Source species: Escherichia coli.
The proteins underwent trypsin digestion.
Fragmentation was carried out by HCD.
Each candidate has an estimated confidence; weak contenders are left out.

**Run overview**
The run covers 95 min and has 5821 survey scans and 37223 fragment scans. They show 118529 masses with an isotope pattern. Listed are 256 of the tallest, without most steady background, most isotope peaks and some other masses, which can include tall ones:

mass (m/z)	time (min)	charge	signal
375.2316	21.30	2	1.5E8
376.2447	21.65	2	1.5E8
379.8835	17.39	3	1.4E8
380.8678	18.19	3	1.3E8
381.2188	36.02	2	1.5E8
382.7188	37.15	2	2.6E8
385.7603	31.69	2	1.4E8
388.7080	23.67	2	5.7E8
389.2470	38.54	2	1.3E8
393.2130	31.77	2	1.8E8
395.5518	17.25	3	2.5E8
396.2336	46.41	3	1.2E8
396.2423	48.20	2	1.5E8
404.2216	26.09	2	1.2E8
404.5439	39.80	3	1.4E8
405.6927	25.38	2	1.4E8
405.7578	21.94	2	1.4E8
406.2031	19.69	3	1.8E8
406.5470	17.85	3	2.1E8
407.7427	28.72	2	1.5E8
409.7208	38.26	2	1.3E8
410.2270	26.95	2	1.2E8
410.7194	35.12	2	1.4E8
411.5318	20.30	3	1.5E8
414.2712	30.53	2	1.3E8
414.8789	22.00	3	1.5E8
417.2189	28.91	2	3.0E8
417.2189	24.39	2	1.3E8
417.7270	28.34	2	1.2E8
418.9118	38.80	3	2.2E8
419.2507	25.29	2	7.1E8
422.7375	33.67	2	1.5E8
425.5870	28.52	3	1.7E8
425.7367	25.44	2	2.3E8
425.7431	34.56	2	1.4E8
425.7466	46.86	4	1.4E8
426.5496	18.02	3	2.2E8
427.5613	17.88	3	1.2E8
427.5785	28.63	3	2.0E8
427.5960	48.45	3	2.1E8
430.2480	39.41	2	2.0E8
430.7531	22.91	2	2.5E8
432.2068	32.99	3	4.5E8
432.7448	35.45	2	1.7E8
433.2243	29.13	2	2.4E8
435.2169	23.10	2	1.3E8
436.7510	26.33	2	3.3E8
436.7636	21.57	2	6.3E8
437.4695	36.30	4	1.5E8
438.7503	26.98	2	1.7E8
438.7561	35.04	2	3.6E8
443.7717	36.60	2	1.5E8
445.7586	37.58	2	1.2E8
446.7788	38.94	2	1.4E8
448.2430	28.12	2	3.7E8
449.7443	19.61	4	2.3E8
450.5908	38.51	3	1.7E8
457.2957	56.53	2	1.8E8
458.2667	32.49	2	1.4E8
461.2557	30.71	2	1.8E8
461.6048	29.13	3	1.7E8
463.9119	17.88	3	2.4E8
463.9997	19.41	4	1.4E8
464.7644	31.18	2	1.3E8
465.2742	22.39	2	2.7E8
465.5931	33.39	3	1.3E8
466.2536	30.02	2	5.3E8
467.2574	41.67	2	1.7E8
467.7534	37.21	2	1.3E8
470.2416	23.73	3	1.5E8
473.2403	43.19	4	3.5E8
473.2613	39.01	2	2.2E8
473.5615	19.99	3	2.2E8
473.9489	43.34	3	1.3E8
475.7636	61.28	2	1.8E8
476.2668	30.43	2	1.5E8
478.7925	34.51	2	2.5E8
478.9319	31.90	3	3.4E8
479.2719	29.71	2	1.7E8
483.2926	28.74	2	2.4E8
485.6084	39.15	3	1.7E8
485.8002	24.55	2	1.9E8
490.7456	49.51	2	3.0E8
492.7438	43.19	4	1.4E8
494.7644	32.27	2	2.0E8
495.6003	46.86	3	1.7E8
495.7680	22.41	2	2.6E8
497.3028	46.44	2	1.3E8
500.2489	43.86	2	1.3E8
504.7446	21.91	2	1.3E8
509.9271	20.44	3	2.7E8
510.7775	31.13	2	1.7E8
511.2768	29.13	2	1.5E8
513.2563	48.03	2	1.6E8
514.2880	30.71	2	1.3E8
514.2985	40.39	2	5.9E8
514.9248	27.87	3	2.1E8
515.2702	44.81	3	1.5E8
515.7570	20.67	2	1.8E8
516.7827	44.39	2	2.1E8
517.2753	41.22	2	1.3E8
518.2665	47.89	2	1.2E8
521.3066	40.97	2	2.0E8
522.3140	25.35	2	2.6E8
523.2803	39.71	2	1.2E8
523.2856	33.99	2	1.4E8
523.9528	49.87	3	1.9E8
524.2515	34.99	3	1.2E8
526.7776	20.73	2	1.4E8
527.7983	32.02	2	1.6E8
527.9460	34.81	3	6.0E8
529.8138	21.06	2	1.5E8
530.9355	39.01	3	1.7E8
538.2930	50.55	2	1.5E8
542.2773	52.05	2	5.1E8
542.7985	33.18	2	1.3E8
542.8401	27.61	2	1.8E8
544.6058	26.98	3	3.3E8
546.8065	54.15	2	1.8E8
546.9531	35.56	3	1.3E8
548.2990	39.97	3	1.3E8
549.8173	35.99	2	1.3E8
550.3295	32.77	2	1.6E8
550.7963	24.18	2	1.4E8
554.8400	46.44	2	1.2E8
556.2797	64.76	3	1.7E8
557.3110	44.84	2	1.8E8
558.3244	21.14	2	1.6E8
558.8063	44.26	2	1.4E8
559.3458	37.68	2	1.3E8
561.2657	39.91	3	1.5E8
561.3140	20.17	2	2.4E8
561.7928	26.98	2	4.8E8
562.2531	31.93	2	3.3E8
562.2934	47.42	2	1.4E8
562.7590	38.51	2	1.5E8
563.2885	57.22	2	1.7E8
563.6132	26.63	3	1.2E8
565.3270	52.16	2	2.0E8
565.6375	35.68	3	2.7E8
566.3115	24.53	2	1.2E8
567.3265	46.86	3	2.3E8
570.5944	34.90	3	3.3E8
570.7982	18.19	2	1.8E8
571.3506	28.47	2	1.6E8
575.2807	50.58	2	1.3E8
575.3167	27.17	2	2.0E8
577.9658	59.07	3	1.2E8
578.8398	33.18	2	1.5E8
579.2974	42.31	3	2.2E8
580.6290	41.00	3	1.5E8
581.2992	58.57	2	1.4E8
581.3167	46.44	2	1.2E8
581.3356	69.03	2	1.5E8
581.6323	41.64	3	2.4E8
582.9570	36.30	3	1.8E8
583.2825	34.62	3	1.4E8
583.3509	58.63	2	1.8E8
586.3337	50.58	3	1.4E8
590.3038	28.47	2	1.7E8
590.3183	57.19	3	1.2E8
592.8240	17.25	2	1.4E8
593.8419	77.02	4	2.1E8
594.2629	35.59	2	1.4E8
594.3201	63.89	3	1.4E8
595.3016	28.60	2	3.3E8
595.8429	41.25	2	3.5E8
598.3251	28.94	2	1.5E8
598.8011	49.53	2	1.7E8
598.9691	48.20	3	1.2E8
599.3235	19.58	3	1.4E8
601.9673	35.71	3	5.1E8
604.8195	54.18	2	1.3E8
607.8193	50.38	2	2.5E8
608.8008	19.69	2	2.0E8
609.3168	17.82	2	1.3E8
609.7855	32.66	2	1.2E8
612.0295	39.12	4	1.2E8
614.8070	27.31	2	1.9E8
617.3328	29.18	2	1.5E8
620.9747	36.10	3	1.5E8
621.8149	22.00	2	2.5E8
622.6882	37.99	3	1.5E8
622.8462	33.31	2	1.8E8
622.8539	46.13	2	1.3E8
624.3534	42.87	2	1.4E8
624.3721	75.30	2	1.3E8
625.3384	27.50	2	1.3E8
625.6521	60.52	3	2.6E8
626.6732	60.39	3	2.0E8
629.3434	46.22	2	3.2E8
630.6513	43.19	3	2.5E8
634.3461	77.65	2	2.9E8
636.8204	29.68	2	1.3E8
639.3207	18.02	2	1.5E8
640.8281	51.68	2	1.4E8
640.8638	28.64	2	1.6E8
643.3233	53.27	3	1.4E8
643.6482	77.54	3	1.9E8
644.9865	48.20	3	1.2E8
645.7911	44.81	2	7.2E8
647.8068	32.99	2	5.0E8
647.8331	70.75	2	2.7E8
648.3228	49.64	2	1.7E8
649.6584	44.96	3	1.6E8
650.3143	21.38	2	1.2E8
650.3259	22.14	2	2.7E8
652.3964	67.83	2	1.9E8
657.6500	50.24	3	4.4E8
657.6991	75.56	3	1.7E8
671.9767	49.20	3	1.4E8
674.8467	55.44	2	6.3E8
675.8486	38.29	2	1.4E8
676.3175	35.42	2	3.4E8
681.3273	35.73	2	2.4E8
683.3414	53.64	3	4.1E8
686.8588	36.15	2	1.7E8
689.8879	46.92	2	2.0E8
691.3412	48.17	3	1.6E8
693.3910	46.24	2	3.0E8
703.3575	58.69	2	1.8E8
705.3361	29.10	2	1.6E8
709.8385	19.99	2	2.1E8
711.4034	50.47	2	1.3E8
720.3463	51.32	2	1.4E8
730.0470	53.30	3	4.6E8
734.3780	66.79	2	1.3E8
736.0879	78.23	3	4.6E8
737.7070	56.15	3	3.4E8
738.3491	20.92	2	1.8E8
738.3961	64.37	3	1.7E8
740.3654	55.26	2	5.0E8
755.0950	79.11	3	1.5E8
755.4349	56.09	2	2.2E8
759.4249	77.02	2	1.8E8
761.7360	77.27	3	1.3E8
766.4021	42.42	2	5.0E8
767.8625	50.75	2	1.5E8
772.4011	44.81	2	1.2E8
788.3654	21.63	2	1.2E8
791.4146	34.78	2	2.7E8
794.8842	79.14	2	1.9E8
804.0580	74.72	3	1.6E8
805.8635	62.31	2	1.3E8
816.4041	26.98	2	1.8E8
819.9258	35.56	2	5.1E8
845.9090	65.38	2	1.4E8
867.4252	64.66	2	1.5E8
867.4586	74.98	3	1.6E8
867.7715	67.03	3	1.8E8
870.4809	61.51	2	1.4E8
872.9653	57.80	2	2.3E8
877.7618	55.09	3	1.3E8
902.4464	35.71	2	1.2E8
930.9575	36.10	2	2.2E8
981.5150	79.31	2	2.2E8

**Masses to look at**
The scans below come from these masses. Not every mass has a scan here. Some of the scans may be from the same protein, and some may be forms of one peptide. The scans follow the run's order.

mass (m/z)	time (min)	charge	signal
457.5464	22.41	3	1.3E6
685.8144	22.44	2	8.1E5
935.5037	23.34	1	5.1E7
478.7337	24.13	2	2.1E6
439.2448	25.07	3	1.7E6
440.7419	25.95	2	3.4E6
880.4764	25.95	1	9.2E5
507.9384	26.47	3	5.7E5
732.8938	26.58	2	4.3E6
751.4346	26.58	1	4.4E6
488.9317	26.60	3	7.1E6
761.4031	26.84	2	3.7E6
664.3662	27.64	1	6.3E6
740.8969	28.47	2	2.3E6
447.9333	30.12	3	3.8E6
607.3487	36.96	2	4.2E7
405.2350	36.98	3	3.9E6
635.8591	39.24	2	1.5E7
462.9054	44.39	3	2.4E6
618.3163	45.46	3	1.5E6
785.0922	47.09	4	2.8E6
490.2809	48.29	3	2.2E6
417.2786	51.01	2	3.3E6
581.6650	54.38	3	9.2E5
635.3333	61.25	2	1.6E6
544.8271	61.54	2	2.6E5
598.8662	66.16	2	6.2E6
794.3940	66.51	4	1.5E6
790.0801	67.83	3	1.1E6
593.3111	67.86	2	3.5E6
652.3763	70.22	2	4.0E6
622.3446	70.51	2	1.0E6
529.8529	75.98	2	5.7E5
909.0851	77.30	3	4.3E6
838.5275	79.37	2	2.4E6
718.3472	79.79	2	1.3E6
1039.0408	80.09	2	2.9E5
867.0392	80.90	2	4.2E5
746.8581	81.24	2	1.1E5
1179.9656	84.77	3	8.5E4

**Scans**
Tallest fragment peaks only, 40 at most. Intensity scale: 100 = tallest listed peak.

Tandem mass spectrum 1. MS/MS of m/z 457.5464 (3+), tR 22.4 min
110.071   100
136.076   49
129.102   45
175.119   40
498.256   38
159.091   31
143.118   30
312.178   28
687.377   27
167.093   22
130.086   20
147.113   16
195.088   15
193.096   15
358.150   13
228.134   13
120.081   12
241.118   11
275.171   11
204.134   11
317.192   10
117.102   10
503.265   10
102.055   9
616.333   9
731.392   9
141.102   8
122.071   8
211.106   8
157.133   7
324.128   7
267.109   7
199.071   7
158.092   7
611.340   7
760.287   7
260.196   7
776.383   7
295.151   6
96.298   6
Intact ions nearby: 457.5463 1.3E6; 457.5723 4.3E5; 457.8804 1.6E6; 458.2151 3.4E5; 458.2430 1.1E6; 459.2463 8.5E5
Peak labels: 102.055 is immonium E, 110.071 is immonium H, 136.076 is immonium Y, 158.092 is y1-NH3, 159.091 is immonium W, 167.093 is int GH-CO, 175.119 is y1, 193.096 is a2, 195.088 is int GH, 241.118 is y3-NH3 2+, 267.109 is int HE, 295.151 is y2-NH3, 312.178 is y2, 324.128 is int GHE, 358.150 is b3, 498.256 is y3, 611.340 is y4, 760.287 is b7
Putative peptide: YGHESGEIWHR
Posterior probability: 99%

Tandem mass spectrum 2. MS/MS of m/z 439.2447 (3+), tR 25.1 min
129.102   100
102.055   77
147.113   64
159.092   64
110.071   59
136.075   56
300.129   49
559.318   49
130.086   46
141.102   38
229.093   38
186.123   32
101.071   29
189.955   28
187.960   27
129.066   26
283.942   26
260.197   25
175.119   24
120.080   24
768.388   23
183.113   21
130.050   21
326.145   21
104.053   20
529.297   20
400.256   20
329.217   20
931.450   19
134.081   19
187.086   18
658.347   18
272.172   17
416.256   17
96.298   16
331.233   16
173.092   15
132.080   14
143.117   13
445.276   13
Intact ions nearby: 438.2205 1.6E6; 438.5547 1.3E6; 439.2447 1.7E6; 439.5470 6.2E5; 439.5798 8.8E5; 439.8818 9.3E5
Peak labels: 102.055 is immonium E, 129.102 is y1-H2O, 130.086 is y1-NH3, 147.113 is y1, 260.197 is y2, 300.129 is int NNA, 329.217 is b3, 331.233 is y3, 400.256 is b4, 445.276 is y4, 529.297 is b5, 559.318 is y5
Putative peptide: KVTAEEVNNALK
Posterior probability: 99%

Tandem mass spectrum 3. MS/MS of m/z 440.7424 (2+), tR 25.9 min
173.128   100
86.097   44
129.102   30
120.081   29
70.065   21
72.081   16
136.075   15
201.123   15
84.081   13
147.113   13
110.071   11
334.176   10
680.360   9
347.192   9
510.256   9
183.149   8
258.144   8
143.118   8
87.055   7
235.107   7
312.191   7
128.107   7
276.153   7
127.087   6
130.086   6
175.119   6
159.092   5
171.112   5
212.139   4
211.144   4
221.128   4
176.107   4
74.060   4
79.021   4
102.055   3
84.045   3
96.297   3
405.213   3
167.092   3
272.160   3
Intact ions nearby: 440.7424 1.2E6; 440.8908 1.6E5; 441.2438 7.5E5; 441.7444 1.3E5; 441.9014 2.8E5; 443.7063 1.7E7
Peak labels: 72.081 is immonium V, 84.045 is immonium E-H2O, 84.081 is immonium K-NH3, 86.097 is immonium L/I, 102.055 is immonium E, 129.102 is y1-H2O, 130.086 is y1-NH3, 136.075 is immonium Y, 143.118 is int AV-CO, 147.113 is y1, 171.112 is int AV, 173.128 is a2, 201.123 is b2, 235.107 is int YA, 258.144 is y2-H2O, 272.160 is b3, 276.153 is y2, 334.176 is int AVY, 347.192 is y3, 405.213 is int AVYA, 510.256 is y4, 680.360 is y6
Putative peptide: SIAVYAEK
Posterior probability: 99%

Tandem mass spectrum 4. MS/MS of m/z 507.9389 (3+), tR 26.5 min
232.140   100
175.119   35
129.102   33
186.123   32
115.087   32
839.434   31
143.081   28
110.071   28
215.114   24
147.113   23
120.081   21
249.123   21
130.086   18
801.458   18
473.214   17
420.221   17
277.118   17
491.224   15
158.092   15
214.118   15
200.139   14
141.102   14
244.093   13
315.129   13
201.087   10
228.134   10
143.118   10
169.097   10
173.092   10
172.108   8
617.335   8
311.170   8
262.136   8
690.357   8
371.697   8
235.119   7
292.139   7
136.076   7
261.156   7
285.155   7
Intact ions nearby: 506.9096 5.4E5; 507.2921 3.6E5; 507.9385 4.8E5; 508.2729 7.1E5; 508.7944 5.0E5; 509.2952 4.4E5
Peak labels: 110.071 is immonium H, 115.087 is a2, 129.102 is y1-H2O, 130.086 is y1-NH3, 143.081 is b2, 147.113 is y1, 186.123 is a3, 200.139 is y2-H2O, 214.118 is b3, 315.129 is int AEN, 371.697 is y7 2+, 420.221 is y8 2+, 839.434 is y8
Putative peptide: AAAENIIPH[+57.0215]TTGAAK
Posterior probability: 35%

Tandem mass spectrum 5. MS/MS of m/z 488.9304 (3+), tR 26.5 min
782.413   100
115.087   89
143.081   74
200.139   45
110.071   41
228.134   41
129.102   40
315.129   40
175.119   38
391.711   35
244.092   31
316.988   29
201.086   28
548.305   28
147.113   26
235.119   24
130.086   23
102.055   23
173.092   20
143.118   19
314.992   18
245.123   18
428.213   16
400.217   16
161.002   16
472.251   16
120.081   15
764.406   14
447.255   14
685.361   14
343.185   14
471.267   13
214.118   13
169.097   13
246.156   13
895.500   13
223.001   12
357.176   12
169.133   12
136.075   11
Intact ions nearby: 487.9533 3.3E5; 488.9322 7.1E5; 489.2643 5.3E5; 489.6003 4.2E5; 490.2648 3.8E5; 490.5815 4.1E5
Peak labels: 102.055 is immonium E, 110.071 is immonium H, 115.087 is a2, 129.102 is y1-H2O, 130.086 is y1-NH3, 143.081 is b2, 147.113 is y1, 173.092 is int AE-CO, 200.139 is y2-H2O, 201.086 is int AE, 214.118 is b3, 228.134 is int NI, 235.119 is int PH, 244.092 is int EN, 315.129 is int AEN, 343.185 is y7 2+, 357.176 is int ENI, 391.711 is y8 2+, 428.213 is int AENI, 447.255 is y5, 548.305 is y6, 685.361 is y7, 764.406 is y8-H2O, 782.413 is y8, 895.500 is y9
Putative peptide: AAAENIIPHTTGAAK
Posterior probability: 99%

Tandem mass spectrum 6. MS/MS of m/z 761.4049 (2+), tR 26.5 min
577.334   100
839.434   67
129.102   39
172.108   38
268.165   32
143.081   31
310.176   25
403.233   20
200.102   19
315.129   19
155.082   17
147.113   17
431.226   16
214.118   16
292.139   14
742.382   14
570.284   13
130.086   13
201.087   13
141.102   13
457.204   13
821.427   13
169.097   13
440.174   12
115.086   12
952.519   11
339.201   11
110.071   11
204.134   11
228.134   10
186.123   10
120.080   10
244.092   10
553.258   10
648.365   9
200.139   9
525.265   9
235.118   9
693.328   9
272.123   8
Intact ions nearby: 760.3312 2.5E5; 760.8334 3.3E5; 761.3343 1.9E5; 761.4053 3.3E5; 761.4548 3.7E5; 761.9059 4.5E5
Compared with scan 5, the neutral mass is about 57.03 Da heavier. The peaks in common include scan 5's b2, b3 and y1. Shifted by that mass: scan 5's y7 to 742.382, y8 to 839.434, y9 to 952.519.
Peak labels: 110.071 is immonium H, 115.086 is a2, 129.102 is y1-H2O, 130.086 is y1-NH3, 143.081 is b2, 147.113 is y1, 186.123 is a3, 200.102 is int GAA, 200.139 is y2-H2O, 214.118 is b3, 272.123 is int AAE, 315.129 is int AEN, 440.174 is b5-NH3, 457.204 is b5, 553.258 is b6-NH3, 570.284 is b6, 742.382 is y7, 821.427 is y8-H2O, 839.434 is y8, 952.519 is y9
Putative peptide: AAAENIIPH[+57.0215]TTGAAK
Posterior probability: 55%

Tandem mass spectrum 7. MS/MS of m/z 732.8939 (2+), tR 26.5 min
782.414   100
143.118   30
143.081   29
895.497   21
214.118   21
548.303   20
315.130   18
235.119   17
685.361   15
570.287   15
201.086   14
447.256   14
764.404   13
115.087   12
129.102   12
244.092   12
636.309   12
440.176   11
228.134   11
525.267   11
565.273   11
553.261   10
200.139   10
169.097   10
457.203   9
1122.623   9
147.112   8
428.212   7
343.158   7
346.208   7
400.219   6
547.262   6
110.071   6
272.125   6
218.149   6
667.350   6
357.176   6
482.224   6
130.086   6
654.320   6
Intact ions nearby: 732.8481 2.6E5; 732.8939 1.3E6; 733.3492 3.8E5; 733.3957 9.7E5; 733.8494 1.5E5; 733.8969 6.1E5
The same neutral mass as scan 5, at another charge and at about the same time. Recurring here: scan 5's b2, b3, y1, y5, y6, y7, y8 and y9.
Peak labels: 110.071 is immonium H, 115.087 is a2, 129.102 is y1-H2O, 130.086 is y1-NH3, 143.081 is b2, 147.112 is y1, 200.139 is y2-H2O, 201.086 is int AE, 214.118 is b3, 218.149 is y2, 228.134 is int NI, 235.119 is int PH, 244.092 is int EN, 272.125 is int AAE, 315.130 is int AEN, 343.158 is b4, 346.208 is y4, 357.176 is int ENI, 428.212 is int AENI, 440.176 is b5-NH3, 447.256 is y5, 457.203 is b5, 548.303 is y6, 553.261 is b6-NH3, 565.273 is int PHTTGA, 570.287 is b6, 667.350 is y7-H2O, 685.361 is y7, 764.404 is y8-H2O, 782.414 is y8, 895.497 is y9, 1122.623 is y11
Putative peptide: AAAENIIPHTTGAAK
Posterior probability: 99%

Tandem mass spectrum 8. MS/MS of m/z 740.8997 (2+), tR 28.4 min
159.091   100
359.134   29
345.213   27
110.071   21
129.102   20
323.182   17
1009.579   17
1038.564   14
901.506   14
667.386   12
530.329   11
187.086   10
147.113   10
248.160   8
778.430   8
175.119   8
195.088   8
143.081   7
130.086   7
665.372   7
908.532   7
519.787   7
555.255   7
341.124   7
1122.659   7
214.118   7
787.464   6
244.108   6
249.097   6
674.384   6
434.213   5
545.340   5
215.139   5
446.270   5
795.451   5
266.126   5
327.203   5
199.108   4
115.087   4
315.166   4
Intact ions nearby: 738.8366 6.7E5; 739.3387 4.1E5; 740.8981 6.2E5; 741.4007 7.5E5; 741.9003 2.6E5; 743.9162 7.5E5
Peak labels: 110.071 is immonium H, 129.102 is y1-H2O, 130.086 is y1-NH3, 147.113 is y1, 159.091 is immonium W, 195.088 is int HG, 199.108 is int PT, 215.139 is int LT, 244.108 is int GW, 248.160 is y2, 266.126 is int QH, 323.182 is int HGK, 327.203 is y3-H2O, 341.124 is b3-H2O, 345.213 is y3, 359.134 is b3, 530.329 is y5, 555.255 is b5-H2O, 667.386 is y6, 674.384 is y12-H2O 2+, 795.451 is y7, 908.532 is y8, 1009.579 is y9, 1122.659 is y10
Putative peptide: DGWLTIQHGKPTK
Posterior probability: 99%

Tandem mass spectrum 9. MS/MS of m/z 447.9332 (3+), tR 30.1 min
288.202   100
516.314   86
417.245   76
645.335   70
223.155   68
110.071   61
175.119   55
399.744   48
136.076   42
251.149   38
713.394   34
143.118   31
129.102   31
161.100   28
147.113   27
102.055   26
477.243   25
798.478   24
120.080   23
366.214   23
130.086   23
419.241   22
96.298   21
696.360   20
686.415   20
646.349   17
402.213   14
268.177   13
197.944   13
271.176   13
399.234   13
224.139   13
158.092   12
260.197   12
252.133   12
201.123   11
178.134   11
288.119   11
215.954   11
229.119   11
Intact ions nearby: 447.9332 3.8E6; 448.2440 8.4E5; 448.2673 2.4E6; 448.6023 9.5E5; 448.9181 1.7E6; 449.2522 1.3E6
Peak labels: 102.055 is immonium E, 158.092 is y1-NH3, 175.119 is y1, 268.177 is b2-NH3, 271.176 is y2-NH3, 288.202 is y2, 399.234 is y3-H2O, 417.245 is y3, 516.314 is y4, 686.415 is y6, 696.360 is b6-NH3, 713.394 is b6
Putative peptide: KRLEEGLVELR
Posterior probability: 99%

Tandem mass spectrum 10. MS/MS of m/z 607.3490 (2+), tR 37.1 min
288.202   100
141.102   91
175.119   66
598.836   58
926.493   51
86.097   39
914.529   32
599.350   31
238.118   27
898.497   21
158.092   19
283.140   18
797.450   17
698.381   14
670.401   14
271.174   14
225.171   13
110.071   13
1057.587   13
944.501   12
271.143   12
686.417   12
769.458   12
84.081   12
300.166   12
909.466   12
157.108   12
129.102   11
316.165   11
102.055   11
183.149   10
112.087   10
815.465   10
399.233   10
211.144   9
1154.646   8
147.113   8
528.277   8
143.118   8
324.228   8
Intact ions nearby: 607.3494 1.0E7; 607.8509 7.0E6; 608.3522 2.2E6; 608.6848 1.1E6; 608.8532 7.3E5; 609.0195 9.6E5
Compared with scan 9, this peptide measures about 128.09 Da lighter. The peaks in common include scan 9's y1, y2 and y6.
Peak labels: 86.097 is immonium L/I, 102.055 is immonium E, 112.087 is immonium R-NH3, 157.108 is y1-H2O, 158.092 is y1-NH3, 175.119 is y1, 271.174 is y2-NH3, 288.202 is y2, 399.233 is b3, 528.277 is b4, 598.836 is precursor-NH3 2+, 686.417 is y6, 698.381 is b6, 769.458 is a7, 797.450 is b7, 815.465 is y7, 898.497 is a8, 909.466 is b8-NH3, 926.493 is b8, 944.501 is y8, 1057.587 is y9
Putative peptide: RLEEGLVELR
Posterior probability: 99%

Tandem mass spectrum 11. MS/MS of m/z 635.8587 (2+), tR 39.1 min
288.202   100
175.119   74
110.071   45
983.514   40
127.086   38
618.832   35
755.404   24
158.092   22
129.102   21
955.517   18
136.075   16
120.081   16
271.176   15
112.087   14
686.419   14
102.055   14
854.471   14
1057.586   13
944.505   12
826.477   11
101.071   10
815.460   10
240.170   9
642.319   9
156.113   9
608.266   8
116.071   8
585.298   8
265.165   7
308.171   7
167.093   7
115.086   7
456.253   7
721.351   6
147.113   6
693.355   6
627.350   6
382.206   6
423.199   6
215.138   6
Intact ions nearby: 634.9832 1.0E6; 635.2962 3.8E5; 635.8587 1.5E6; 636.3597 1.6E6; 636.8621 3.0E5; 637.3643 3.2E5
Against scan 10, this peptide measures about 57.02 Da heavier. Shared peaks include that scan's y1, y2, y6, y7, y8 and y9. Shifted by that mass: that scan's b3 to 456.253, b4 to 585.298, b6 to 755.404, b7 to 854.471, b8 to 983.514.
Peak labels: 102.055 is immonium E, 112.087 is immonium R-NH3, 158.092 is y1-NH3, 175.119 is y1, 271.176 is y2-NH3, 288.202 is y2, 456.253 is b3, 585.298 is b4, 627.350 is precursor-NH3 2+, 642.319 is b5, 686.419 is y6, 755.404 is b6, 815.460 is y7, 826.477 is a7, 854.471 is b7, 944.505 is y8, 955.517 is a8, 983.514 is b8, 1057.586 is y9
Putative peptide: [+57.0215]-RLEEGLVELR
Posterior probability: 85%

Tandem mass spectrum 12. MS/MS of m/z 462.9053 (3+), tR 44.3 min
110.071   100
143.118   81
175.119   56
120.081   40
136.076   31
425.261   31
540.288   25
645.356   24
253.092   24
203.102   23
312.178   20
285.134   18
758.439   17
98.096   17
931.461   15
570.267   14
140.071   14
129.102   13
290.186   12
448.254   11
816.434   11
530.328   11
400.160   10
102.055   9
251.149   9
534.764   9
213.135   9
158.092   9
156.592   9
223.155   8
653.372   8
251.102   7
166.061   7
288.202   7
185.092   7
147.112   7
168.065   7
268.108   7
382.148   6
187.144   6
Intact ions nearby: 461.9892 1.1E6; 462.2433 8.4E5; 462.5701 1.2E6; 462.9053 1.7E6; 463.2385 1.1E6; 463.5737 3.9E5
Peak labels: 102.055 is immonium E, 110.071 is immonium H, 120.081 is immonium F, 158.092 is y1-NH3, 175.119 is y1, 203.102 is a2, 288.202 is y2, 448.254 is y7 2+, 530.328 is y4, 645.356 is y5, 758.439 is y6
Putative peptide: TEFNHIDEIIR
Posterior probability: 99%

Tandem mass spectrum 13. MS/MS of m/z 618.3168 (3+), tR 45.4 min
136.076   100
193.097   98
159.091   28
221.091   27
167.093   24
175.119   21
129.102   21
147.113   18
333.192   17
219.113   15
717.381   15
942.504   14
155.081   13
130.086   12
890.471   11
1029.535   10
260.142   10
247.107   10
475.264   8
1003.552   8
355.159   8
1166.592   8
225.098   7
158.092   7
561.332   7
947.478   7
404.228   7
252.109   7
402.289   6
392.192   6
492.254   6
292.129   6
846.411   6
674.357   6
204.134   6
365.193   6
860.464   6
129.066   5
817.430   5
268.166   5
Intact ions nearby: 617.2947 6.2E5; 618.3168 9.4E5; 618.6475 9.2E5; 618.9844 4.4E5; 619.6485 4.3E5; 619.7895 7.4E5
Peak labels: 129.066 is int AG, 129.102 is y1-H2O, 130.086 is y1-NH3, 136.076 is immonium Y, 147.113 is y1, 155.081 is int PG, 159.091 is immonium W, 193.097 is a2, 221.091 is b2, 225.098 is int HS, 268.166 is int PGI, 292.129 is b3, 333.192 is y2, 355.159 is int PEQ, 404.228 is y3, 475.264 is y4, 492.254 is int PGIHS, 717.381 is y13 2+, 942.504 is y8, 1029.535 is y9, 1166.592 is y10
Putative peptide: GYAGAPGIHSPEQIAAWK
Posterior probability: 99%

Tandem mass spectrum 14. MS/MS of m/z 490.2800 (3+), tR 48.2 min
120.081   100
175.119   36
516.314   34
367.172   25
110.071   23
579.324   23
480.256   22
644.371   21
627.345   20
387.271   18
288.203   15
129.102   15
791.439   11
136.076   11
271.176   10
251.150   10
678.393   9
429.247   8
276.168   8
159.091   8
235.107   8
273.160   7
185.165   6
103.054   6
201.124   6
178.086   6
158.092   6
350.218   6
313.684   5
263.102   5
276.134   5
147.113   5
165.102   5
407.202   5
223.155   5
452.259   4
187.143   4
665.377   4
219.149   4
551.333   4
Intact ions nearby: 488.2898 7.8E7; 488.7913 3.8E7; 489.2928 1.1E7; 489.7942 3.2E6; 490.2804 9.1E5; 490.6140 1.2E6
Peak labels: 110.071 is immonium H, 120.081 is immonium F, 158.092 is y1-NH3, 175.119 is y1, 223.155 is int HL-CO, 251.150 is int HL, 271.176 is y2-NH3, 276.134 is int FQ, 288.203 is y2, 313.684 is y5-H2O 2+, 350.218 is int HLV, 367.172 is b3, 387.271 is y3, 452.259 is a4, 480.256 is b4, 516.314 is y4, 551.333 is a5, 579.324 is b5, 627.345 is y5-NH3, 644.371 is y5, 678.393 is b6, 791.439 is y6
Putative peptide: TQHLVVFQEVIR
Posterior probability: 99%

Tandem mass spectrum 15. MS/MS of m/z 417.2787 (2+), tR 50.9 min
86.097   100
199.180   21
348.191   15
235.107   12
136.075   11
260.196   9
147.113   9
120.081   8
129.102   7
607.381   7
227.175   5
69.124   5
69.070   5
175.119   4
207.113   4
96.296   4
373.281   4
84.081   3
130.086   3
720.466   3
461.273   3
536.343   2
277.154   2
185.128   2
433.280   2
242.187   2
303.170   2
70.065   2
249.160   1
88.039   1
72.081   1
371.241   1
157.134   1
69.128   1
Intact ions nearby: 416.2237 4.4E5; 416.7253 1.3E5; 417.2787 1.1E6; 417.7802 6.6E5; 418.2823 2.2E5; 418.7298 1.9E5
Peak labels: 84.081 is immonium K-NH3, 86.097 is immonium L/I, 129.102 is y1-H2O, 130.086 is y1-NH3, 136.075 is immonium Y, 147.113 is y1, 157.134 is int LA-CO, 185.128 is int LA, 199.180 is a2, 207.113 is int AY-CO, 227.175 is b2, 235.107 is int AY, 242.187 is y2-H2O, 249.160 is int YL-CO, 260.196 is y2, 277.154 is int YL, 348.191 is int LAY, 373.281 is y3, 433.280 is a4, 461.273 is b4, 536.343 is y4, 607.381 is y5, 720.466 is y6
Putative peptide: ILAYLLK
Posterior probability: 99%

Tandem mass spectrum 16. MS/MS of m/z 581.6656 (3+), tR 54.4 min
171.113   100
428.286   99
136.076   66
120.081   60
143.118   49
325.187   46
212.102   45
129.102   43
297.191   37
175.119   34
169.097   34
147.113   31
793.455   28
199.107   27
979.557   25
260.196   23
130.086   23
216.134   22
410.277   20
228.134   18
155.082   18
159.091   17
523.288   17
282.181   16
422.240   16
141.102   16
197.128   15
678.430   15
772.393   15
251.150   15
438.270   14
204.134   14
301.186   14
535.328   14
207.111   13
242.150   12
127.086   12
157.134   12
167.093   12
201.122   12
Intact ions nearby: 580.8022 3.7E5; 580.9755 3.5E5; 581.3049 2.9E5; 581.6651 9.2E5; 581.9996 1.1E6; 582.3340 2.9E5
Peak labels: 129.102 is y1-H2O, 130.086 is y1-NH3, 147.113 is y1, 171.113 is a2, 199.107 is b2, 212.102 is int PGG, 228.134 is int GGL, 260.196 is y2, 282.181 is int PAI, 325.187 is int PGGL, 410.277 is y4-H2O, 422.240 is int PPGGL, 428.286 is y4, 438.270 is int PGGLL, 523.288 is b6, 678.430 is y6, 793.455 is y7, 979.557 is y9
Putative peptide: TPPGGLLQSVDLHPAIK
Posterior probability: 99%

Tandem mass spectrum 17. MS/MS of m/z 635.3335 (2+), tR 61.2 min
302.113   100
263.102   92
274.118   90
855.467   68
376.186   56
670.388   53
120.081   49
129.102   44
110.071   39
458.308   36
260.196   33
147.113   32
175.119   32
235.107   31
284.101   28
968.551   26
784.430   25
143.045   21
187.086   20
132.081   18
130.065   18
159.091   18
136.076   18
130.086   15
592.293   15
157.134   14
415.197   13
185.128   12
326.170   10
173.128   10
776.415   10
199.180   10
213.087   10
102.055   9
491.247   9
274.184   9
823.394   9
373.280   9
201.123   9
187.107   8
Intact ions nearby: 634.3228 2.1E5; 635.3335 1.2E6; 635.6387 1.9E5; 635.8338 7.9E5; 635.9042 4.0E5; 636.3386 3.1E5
Peak labels: 157.134 is int IA-CO, 159.091 is immonium W, 175.119 is y1, 185.128 is int IA, 213.087 is int PD, 274.118 is a2, 284.101 is b2-H2O, 302.113 is b2, 326.170 is int PDL, 415.197 is b3, 458.308 is y4, 670.388 is y6, 784.430 is y7, 855.467 is y8, 968.551 is y9
Putative peptide: DWIANPDLVAR
Posterior probability: 99%

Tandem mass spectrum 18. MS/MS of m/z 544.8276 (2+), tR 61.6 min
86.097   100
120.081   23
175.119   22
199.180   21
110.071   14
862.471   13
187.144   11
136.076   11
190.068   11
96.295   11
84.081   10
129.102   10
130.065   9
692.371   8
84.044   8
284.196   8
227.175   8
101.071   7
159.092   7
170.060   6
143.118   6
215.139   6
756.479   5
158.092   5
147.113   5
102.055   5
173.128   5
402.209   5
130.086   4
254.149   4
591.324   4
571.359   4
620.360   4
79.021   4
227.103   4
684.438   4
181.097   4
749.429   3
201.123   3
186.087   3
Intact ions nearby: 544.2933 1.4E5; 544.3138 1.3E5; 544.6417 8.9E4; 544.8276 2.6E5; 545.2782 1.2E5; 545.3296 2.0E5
Peak labels: 86.097 is immonium L/I, 120.081 is immonium F, 158.092 is y1-NH3, 175.119 is y1, 187.144 is int LT-CO, 199.180 is a2, 215.139 is int LT, 227.175 is b2, 284.196 is b3, 402.209 is y3-NH3, 591.324 is y5, 692.371 is y6, 862.471 is y8
Putative peptide: LLGLTATPFR
Posterior probability: 99%

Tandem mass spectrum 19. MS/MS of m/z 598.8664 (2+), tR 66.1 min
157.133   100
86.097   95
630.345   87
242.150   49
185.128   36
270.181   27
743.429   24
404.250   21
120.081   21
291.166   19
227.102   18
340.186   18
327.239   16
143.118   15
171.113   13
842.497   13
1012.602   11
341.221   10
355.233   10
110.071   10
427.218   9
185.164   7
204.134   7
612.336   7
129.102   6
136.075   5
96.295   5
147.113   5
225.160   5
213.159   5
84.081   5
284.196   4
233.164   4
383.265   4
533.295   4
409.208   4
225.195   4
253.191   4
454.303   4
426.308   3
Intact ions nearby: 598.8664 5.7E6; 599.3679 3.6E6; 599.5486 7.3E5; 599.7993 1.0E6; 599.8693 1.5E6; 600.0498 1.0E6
Peak labels: 84.081 is immonium K-NH3, 86.097 is immonium L/I, 129.102 is y1-H2O, 143.118 is int IG-CO, 147.113 is y1, 157.133 is a2, 171.113 is int IG, 185.128 is b2, 185.164 is int LV-CO, 204.134 is y2, 213.159 is int LV, 227.102 is int PE, 242.150 is b3, 270.181 is int GLV, 284.196 is int IGL, 291.166 is y3, 327.239 is a4, 340.186 is int IPE, 355.233 is b4, 383.265 is int IGLV, 404.250 is y4, 426.308 is a5, 427.218 is int PELS, 454.303 is b5, 533.295 is y5, 612.336 is y6-H2O, 630.345 is y6, 743.429 is y7, 842.497 is y8, 1012.602 is y10
Putative peptide: AIGLVIPELSGK
Posterior probability: 99%

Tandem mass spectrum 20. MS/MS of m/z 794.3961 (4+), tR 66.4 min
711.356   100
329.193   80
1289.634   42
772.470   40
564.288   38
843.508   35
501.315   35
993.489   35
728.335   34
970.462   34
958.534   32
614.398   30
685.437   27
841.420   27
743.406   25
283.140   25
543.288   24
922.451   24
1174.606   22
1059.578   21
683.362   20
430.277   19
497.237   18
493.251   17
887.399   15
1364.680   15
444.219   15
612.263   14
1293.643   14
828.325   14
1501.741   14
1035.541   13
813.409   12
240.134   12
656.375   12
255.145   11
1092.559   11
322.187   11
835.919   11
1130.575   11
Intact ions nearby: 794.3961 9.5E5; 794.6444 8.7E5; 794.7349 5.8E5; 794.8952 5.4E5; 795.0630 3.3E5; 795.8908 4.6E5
Peak labels: 255.145 is y2-NH3, 322.187 is b3, 329.193 is y3, 444.219 is y4, 543.288 is y5, 656.375 is y6, 728.335 is b7, 743.406 is y7, 841.420 is b8, 970.462 is b9, 1130.575 is y11, 1293.643 is y12, 1364.680 is y13, 1501.741 is y14
Putative peptide: ALHDSFGIEVGTMTTIHAYTGTQSLVDGPR
Posterior probability: 90%

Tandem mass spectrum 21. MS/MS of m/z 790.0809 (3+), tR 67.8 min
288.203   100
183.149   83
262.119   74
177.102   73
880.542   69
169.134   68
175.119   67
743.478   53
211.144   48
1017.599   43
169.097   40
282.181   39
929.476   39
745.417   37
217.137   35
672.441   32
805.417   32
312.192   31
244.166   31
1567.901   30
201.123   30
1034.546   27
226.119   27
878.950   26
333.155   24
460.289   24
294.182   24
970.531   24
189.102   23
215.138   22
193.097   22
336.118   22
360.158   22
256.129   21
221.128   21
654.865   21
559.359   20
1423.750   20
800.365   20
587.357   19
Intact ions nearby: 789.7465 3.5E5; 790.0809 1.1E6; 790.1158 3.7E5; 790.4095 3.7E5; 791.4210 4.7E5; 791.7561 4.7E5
Peak labels: 175.119 is y1, 288.203 is y2, 294.182 is int PLT-H2O, 312.192 is int PLT, 460.289 is y4, 559.359 is y5, 654.865 is y11 2+, 672.441 is y6, 743.478 is y7, 805.417 is y13 2+, 878.950 is y14 2+, 880.542 is y8, 929.476 is y15 2+, 1017.599 is y9, 1034.546 is y17 2+, 1423.750 is y12
Putative peptide: ADIPLTFWDYQHHALVATIR with an M+1 precursor
Posterior probability: 99%

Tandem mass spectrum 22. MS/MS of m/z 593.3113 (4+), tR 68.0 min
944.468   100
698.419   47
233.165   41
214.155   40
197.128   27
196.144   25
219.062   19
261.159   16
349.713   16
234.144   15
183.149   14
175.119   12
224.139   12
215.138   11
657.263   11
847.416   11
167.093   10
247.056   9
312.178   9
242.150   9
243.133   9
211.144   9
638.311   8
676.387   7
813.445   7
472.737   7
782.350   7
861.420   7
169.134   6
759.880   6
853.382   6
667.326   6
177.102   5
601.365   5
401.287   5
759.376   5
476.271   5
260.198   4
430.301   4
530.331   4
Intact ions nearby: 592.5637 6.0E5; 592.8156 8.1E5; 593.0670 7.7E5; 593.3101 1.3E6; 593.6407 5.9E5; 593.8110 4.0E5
Peak labels: no assignments
Putative peptide: unidentified

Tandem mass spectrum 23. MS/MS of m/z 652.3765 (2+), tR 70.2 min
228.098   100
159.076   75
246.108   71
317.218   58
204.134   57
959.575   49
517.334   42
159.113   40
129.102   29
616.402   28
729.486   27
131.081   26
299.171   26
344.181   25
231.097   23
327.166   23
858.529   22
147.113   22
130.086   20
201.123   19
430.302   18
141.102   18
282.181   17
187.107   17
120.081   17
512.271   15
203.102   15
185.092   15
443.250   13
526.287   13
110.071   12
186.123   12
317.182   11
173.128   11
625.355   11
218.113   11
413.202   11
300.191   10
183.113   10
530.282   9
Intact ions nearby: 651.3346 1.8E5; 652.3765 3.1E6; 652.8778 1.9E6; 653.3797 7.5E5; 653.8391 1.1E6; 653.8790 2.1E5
Peak labels: 129.102 is y1-H2O, 130.086 is y1-NH3, 131.081 is a2, 147.113 is y1, 159.076 is b2, 173.128 is int VT-CO, 183.113 is int VT-H2O, 186.123 is y2-H2O, 187.107 is y2-NH3, 201.123 is int VT, 203.102 is int TE-CO, 204.134 is y2, 218.113 is a3, 228.098 is b3-H2O, 231.097 is int TE, 246.108 is b3, 300.191 is y3-NH3, 317.218 is y3, 327.166 is b4-H2O, 344.181 is int TEL, 430.302 is y4, 443.250 is int VTEL, 517.334 is y5, 616.402 is y6, 729.486 is y7, 858.529 is y8, 959.575 is y9
Putative peptide: TGSVTELVSILGK
Posterior probability: 99%

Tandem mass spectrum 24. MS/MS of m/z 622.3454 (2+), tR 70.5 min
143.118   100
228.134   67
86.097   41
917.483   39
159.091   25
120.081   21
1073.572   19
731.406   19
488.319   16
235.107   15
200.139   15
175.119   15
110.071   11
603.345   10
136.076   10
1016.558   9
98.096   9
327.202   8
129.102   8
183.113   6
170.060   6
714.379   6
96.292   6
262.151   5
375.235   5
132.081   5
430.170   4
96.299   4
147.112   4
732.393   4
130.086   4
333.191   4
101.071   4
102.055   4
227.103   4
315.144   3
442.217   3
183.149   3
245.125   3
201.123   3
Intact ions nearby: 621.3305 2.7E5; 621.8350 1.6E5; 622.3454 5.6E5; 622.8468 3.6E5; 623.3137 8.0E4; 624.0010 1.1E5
Peak labels: 86.097 is immonium L/I, 101.071 is immonium Q, 143.118 is a1, 159.091 is immonium W, 175.119 is y1, 183.113 is int LS-H2O, 200.139 is a2, 201.123 is int LS, 228.134 is b2, 245.125 is y2-NH3, 262.151 is y2, 315.144 is int WQ, 327.202 is b3, 375.235 is y3, 430.170 is int WQD, 488.319 is y4, 603.345 is y5, 714.379 is y6-NH3, 731.406 is y6, 917.483 is y7, 1016.558 is y8, 1073.572 is y9
Putative peptide: [+57.0215]-LGVWQDILSR
Posterior probability: 85%

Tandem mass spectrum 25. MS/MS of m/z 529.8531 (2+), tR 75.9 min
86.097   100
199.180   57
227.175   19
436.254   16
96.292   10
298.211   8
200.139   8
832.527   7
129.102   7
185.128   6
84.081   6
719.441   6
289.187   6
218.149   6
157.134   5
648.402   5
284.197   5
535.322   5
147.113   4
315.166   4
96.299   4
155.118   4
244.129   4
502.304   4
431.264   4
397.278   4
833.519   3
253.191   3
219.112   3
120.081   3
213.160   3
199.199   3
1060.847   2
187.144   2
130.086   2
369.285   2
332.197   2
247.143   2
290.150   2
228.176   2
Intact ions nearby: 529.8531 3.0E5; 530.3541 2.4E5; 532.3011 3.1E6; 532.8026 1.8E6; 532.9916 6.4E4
Peak labels: 84.081 is immonium K-NH3, 86.097 is immonium L/I, 120.081 is immonium F, 129.102 is y1-H2O, 130.086 is y1-NH3, 147.113 is y1, 157.134 is int LA-CO, 185.128 is int LA, 199.180 is a2, 200.139 is y2-H2O, 213.160 is int LV, 218.149 is y2, 219.112 is int FA, 227.175 is b2, 247.143 is int VF, 284.197 is int ALV, 289.187 is y3, 290.150 is int FAA, 298.211 is int ILA, 397.278 is int LALV, 431.264 is int ALVF, 436.254 is y4, 535.322 is y5, 648.402 is y6, 719.441 is y7, 832.527 is y8
Putative peptide: LILALVFAAK
Posterior probability: 99%

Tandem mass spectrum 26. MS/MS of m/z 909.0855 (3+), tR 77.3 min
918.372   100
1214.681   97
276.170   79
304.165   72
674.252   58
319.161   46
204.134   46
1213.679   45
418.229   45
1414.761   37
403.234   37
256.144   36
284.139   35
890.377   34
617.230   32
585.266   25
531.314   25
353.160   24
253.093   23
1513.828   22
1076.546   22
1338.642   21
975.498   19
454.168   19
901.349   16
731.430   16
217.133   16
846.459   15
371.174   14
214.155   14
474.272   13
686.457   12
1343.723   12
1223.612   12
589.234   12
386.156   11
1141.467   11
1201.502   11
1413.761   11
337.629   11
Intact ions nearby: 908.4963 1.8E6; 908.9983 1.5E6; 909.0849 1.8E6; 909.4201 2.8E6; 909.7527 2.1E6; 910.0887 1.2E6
Peak labels: 204.134 is y2, 253.093 is b2, 256.144 is int PW-CO, 284.139 is int PW, 319.161 is y3, 337.629 is b6 2+, 386.156 is b7 2+, 418.229 is y4, 454.168 is b4, 531.314 is y5, 585.266 is int PWSVD, 589.234 is a5, 617.230 is b5, 674.252 is b6, 731.430 is y7, 846.459 is y8, 890.377 is a8, 901.349 is b8-NH3, 918.372 is b8, 975.498 is y9, 1076.546 is y10, 1201.502 is b10, 1223.612 is y11, 1338.642 is y12
Putative peptide: HDSNYGPFPWSVDFTEDSLIVDGK
Posterior probability: 99%

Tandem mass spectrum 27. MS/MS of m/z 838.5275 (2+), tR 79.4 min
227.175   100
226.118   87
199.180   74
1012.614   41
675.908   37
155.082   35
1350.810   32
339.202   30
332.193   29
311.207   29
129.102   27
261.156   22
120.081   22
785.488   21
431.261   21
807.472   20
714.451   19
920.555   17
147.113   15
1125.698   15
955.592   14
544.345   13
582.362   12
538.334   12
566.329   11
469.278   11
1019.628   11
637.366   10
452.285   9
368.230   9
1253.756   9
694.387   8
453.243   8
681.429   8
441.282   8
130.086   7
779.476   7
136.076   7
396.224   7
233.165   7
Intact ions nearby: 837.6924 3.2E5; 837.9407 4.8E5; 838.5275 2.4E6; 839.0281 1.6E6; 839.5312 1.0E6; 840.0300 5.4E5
Peak labels: 129.102 is y1-H2O, 130.086 is y1-NH3, 147.113 is y1, 155.082 is int PG, 199.180 is a2, 226.118 is int PGA, 227.175 is b2, 261.156 is y2, 332.193 is y3, 339.202 is int PGAL, 396.224 is int PGALG, 431.261 is y4, 453.243 is int PGALGG, 544.345 is y5, 675.908 is y15 2+, 714.451 is y7, 785.488 is y8, 955.592 is y10, 1012.614 is y11, 1019.628 is b12, 1125.698 is y12, 1253.756 is y14, 1350.810 is y15
Putative peptide: LLVPGALGGLAGLLVANK
Posterior probability: 99%

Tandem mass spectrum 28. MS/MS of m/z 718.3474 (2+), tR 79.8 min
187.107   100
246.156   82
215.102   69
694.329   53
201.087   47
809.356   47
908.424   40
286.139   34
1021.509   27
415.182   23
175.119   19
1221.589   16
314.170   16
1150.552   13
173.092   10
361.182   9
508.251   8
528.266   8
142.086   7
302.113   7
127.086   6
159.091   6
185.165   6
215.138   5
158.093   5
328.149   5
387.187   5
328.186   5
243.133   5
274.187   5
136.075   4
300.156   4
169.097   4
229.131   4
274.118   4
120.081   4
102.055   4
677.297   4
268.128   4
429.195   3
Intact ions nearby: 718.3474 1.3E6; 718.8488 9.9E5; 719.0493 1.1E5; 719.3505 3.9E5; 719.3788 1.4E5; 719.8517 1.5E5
Peak labels: 102.055 is immonium E, 120.081 is immonium F, 158.093 is y1-NH3, 159.091 is immonium W, 173.092 is int AE-CO, 175.119 is y1, 187.107 is a2, 201.087 is int AE, 215.102 is b2, 215.138 is int EL-CO, 229.131 is y2-NH3, 243.133 is int EL, 246.156 is y2, 268.128 is b3-H2O, 274.118 is int DW-CO, 286.139 is b3, 300.156 is int VAE, 302.113 is int DW, 314.170 is int AEL, 328.186 is int LVD, 361.182 is y3, 387.187 is a4, 415.182 is b4, 508.251 is y4, 528.266 is b5, 677.297 is y5-NH3, 694.329 is y5, 809.356 is y6, 908.424 is y7, 1021.509 is y8, 1150.552 is y9, 1221.589 is y10
Putative peptide: DVAELVDWFDAR
Posterior probability: 99%

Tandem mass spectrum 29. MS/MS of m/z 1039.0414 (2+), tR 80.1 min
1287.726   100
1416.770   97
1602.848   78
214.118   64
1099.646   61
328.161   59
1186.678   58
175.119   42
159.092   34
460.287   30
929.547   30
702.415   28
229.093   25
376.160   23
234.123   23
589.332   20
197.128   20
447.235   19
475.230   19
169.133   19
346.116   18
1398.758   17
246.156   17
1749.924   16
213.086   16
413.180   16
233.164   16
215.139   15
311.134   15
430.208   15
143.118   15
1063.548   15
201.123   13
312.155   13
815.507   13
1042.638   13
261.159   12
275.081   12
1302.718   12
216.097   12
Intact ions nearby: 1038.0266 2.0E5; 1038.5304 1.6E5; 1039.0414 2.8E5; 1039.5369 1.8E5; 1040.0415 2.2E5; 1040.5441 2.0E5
Peak labels: 159.092 is immonium W, 175.119 is y1, 197.128 is int TL-H2O, 214.118 is b2, 215.139 is int TL, 229.093 is int NN, 246.156 is y2, 311.134 is b3-NH3, 328.161 is b3, 376.160 is int NNF, 447.235 is a4, 460.287 is y4, 475.230 is b4, 589.332 is y5, 702.415 is y6, 929.547 is y8, 1099.646 is y10, 1186.678 is y11, 1287.726 is y12, 1398.758 is y13-H2O, 1416.770 is y13, 1602.848 is y14, 1749.924 is y15
Putative peptide: VNNFWETSGLNILETLAR
Posterior probability: 99%

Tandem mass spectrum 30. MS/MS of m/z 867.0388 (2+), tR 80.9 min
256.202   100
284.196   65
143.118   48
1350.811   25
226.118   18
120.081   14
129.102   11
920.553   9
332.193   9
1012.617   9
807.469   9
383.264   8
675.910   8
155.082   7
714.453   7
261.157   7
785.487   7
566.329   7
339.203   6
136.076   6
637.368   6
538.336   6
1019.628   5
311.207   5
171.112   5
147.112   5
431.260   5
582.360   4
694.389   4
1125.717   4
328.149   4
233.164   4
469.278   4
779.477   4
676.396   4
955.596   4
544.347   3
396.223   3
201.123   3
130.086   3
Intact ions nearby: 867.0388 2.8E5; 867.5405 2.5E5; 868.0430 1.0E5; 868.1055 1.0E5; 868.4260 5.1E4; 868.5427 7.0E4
Relative to scan 27, the neutral mass is about 57.02 Da heavier. Shared peaks include scan 27's y4, y5, y7, y8, y10, y11, y15 and y15 2+. Moved by the same mass: scan 27's b2 to 284.196.
Peak labels: 129.102 is y1-H2O, 130.086 is y1-NH3, 143.118 is a1, 147.112 is y1, 155.082 is int PG, 171.112 is b1, 226.118 is int PGA, 256.202 is a2, 261.157 is y2, 284.196 is b2, 332.193 is y3, 339.203 is int PGAL, 383.264 is b3, 396.223 is int PGALG, 431.260 is y4, 544.347 is y5, 675.910 is y15 2+, 714.453 is y7, 785.487 is y8, 955.596 is y10, 1012.617 is y11, 1019.628 is b11, 1350.811 is y15
Putative peptide: [+57.0215]-LLVPGALGGLAGLLVANK
Posterior probability: 90%

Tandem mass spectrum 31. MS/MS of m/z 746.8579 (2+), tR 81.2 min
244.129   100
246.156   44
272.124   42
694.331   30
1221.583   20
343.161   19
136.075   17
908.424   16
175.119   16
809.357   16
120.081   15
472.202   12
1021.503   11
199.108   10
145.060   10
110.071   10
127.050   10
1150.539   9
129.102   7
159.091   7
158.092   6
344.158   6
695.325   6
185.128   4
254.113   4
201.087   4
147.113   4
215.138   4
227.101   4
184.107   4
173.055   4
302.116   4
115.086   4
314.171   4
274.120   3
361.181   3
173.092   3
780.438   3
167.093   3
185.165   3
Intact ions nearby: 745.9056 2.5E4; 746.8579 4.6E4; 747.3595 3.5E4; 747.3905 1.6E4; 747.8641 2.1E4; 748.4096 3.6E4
Against scan 28, the neutral mass is about 57.02 Da heavier. Shared peaks include that scan's y2, y3, y5, y6, y7, y8, y9 and y10. Moved by the same mass: that scan's b2 to 272.124, b3 to 343.161, b4 to 472.202.
Peak labels: 120.081 is immonium F, 145.060 is a1, 158.092 is y1-NH3, 159.091 is immonium W, 173.055 is b1, 173.092 is int AE-CO, 175.119 is y1, 201.087 is int AE, 244.129 is a2, 246.156 is y2, 254.113 is b2-H2O, 272.124 is b2, 314.171 is int AEL, 343.161 is b3, 344.158 is y3-NH3, 361.181 is y3, 472.202 is b4, 694.331 is y5, 809.357 is y6, 908.424 is y7, 1021.503 is y8, 1150.539 is y9, 1221.583 is y10
Putative peptide: [+57.0215]-DVAELVDWFDAR
Posterior probability: 85%
Other possibilities: D[+57.0215]VAELVDWFDAR (5%)
These differ only in where the modification sits.

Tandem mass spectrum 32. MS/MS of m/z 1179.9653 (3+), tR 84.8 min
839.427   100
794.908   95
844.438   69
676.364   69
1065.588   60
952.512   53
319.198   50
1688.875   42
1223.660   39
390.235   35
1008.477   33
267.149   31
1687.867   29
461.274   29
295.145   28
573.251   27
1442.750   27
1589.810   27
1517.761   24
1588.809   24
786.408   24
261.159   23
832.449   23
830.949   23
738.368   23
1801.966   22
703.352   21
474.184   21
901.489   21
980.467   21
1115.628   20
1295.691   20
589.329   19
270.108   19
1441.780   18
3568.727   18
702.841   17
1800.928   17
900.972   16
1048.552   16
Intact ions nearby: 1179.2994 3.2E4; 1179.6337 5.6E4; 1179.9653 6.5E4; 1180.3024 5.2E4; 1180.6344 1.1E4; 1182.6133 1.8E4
Peak labels: 261.159 is int IF, 267.149 is int FF-CO, 270.108 is b3-H2O, 295.145 is int FF, 319.198 is y3, 390.235 is y4, 461.274 is y5, 474.184 is b5, 573.251 is b6, 589.329 is y6, 676.364 is y7, 702.841 is b13 2+, 786.408 is b15-NH3 2+, 794.908 is b15 2+, 839.427 is y8, 844.438 is b16 2+, 900.972 is b17 2+, 952.512 is y9, 1008.477 is b10, 1048.552 is y10-NH3, 1065.588 is y10, 1223.660 is y12, 1441.780 is y14, 1517.761 is b14, 1588.809 is b15, 1589.810 is b15 isotope, 1687.867 is b16, 1688.875 is b16 isotope, 1800.928 is b17
Putative peptide: DTAGEVIQGHPWLLAVIFFFASALLYSQAATAK with an M+2 precursor
Posterior probability: 99%

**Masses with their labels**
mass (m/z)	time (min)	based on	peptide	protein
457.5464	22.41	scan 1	YGHESGEIWHR	fadR
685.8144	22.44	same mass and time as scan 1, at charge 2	YGHESGEIWHR	fadR
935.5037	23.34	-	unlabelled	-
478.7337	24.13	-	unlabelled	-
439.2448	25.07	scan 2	KVTAEEVNNALK	gapC
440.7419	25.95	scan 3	SIAVYAEK	gapC
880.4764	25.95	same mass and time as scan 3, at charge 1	SIAVYAEK	gapC
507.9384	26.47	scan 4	AAAENIIPH[+57.0215]TTGAAK (only a guess)	gapC, if the peptide is right
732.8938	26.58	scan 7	AAAENIIPHTTGAAK	gapC
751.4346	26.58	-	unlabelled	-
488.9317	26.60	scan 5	AAAENIIPHTTGAAK	gapC
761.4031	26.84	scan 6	AAAENIIPH[+57.0215]TTGAAK (uncertain)	gapC, if the peptide is right
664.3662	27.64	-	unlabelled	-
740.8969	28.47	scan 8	DGWLTIQHGKPTK	fadR
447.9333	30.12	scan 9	KRLEEGLVELR	dcuA
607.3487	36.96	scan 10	RLEEGLVELR	dcuA
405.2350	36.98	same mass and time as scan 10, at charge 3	RLEEGLVELR	dcuA
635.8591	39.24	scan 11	[+57.0215]-RLEEGLVELR	dcuA
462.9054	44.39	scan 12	TEFNHIDEIIR	mutL
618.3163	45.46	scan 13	GYAGAPGIHSPEQIAAWK	nemA
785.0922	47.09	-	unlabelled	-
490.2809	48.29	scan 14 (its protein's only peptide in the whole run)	TQHLVVFQEVIR	tdcA (rests on one peptide)
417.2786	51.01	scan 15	ILAYLLK	gapC
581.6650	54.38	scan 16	TPPGGLLQSVDLHPAIK	mutL
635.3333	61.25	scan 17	DWIANPDLVAR	nemA
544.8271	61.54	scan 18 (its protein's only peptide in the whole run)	LLGLTATPFR	radD (rests on one peptide)
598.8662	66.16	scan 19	AIGLVIPELSGK	gapC
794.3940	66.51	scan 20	ALHDSFGIEVGTMTTIHAYTGTQSLVDGPR	gapC
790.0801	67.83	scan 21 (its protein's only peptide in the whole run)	ADIPLTFWDYQHHALVATIR with an M+1 precursor	ubiI (rests on one peptide)
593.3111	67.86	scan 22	unlabelled	-
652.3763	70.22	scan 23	TGSVTELVSILGK	gapC
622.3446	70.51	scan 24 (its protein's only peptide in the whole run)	[+57.0215]-LGVWQDILSR	ubiI (rests on one peptide)
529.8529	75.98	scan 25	LILALVFAAK	yebE
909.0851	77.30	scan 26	HDSNYGPFPWSVDFTEDSLIVDGK	gapC
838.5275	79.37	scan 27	LLVPGALGGLAGLLVANK	yebE
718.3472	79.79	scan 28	DVAELVDWFDAR	yhbW
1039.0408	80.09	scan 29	VNNFWETSGLNILETLAR	fadR
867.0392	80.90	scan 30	[+57.0215]-LLVPGALGGLAGLLVANK	yebE
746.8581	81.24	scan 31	[+57.0215]-DVAELVDWFDAR (site uncertain)	yhbW
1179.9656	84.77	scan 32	DTAGEVIQGHPWLLAVIFFFASALLYSQAATAK with an M+2 precursor	dcuA

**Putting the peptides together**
- Scans 1, 8 and 29: 3 peptides of Fatty acid metabolism regulator protein (fadR, P0A8V8). These scans cover residues 58-88 and 215-225 of its 239 residues.
- Scans 2, 3, 5, 7, 15, 19, 20, 23 and 26: 8 peptides of Glyceraldehyde-3-phosphate dehydrogenase C (gapC, P58072). These scans cover residues 40-78, 161-190, 199-225 and 237-261 of its 333 residues. Scans 4 and 6 may belong here too.
- Scans 9, 10, 11 and 32: 3 peptides of C4-dicarboxylate transporter DcuA (dcuA, P0ABN7). These scans cover residues 202-212 and 320-352 of its 433 residues.
- Scans 12 and 16: 2 peptides of DNA mismatch repair protein MutL (mutL, Q8XDN4). These scans cover residues 166-176 and 594-610 of its 615 residues.
- Scans 13 and 17: 2 peptides of N-ethylmaleimide reductase (nemA, P77258). These scans cover residues 68-85 and 326-336 of its 365 residues.
- Scans 21 and 24: 2 peptides of 2-octaprenylphenol hydroxylase (ubiI, P25535). These scans cover residues 64-73 and 174-193 of its 400 residues.
- Scans 25, 27 and 30: 2 peptides of Inner membrane protein YebE (yebE, P33218). These scans cover residues 30-47 and 105-114 of its 219 residues.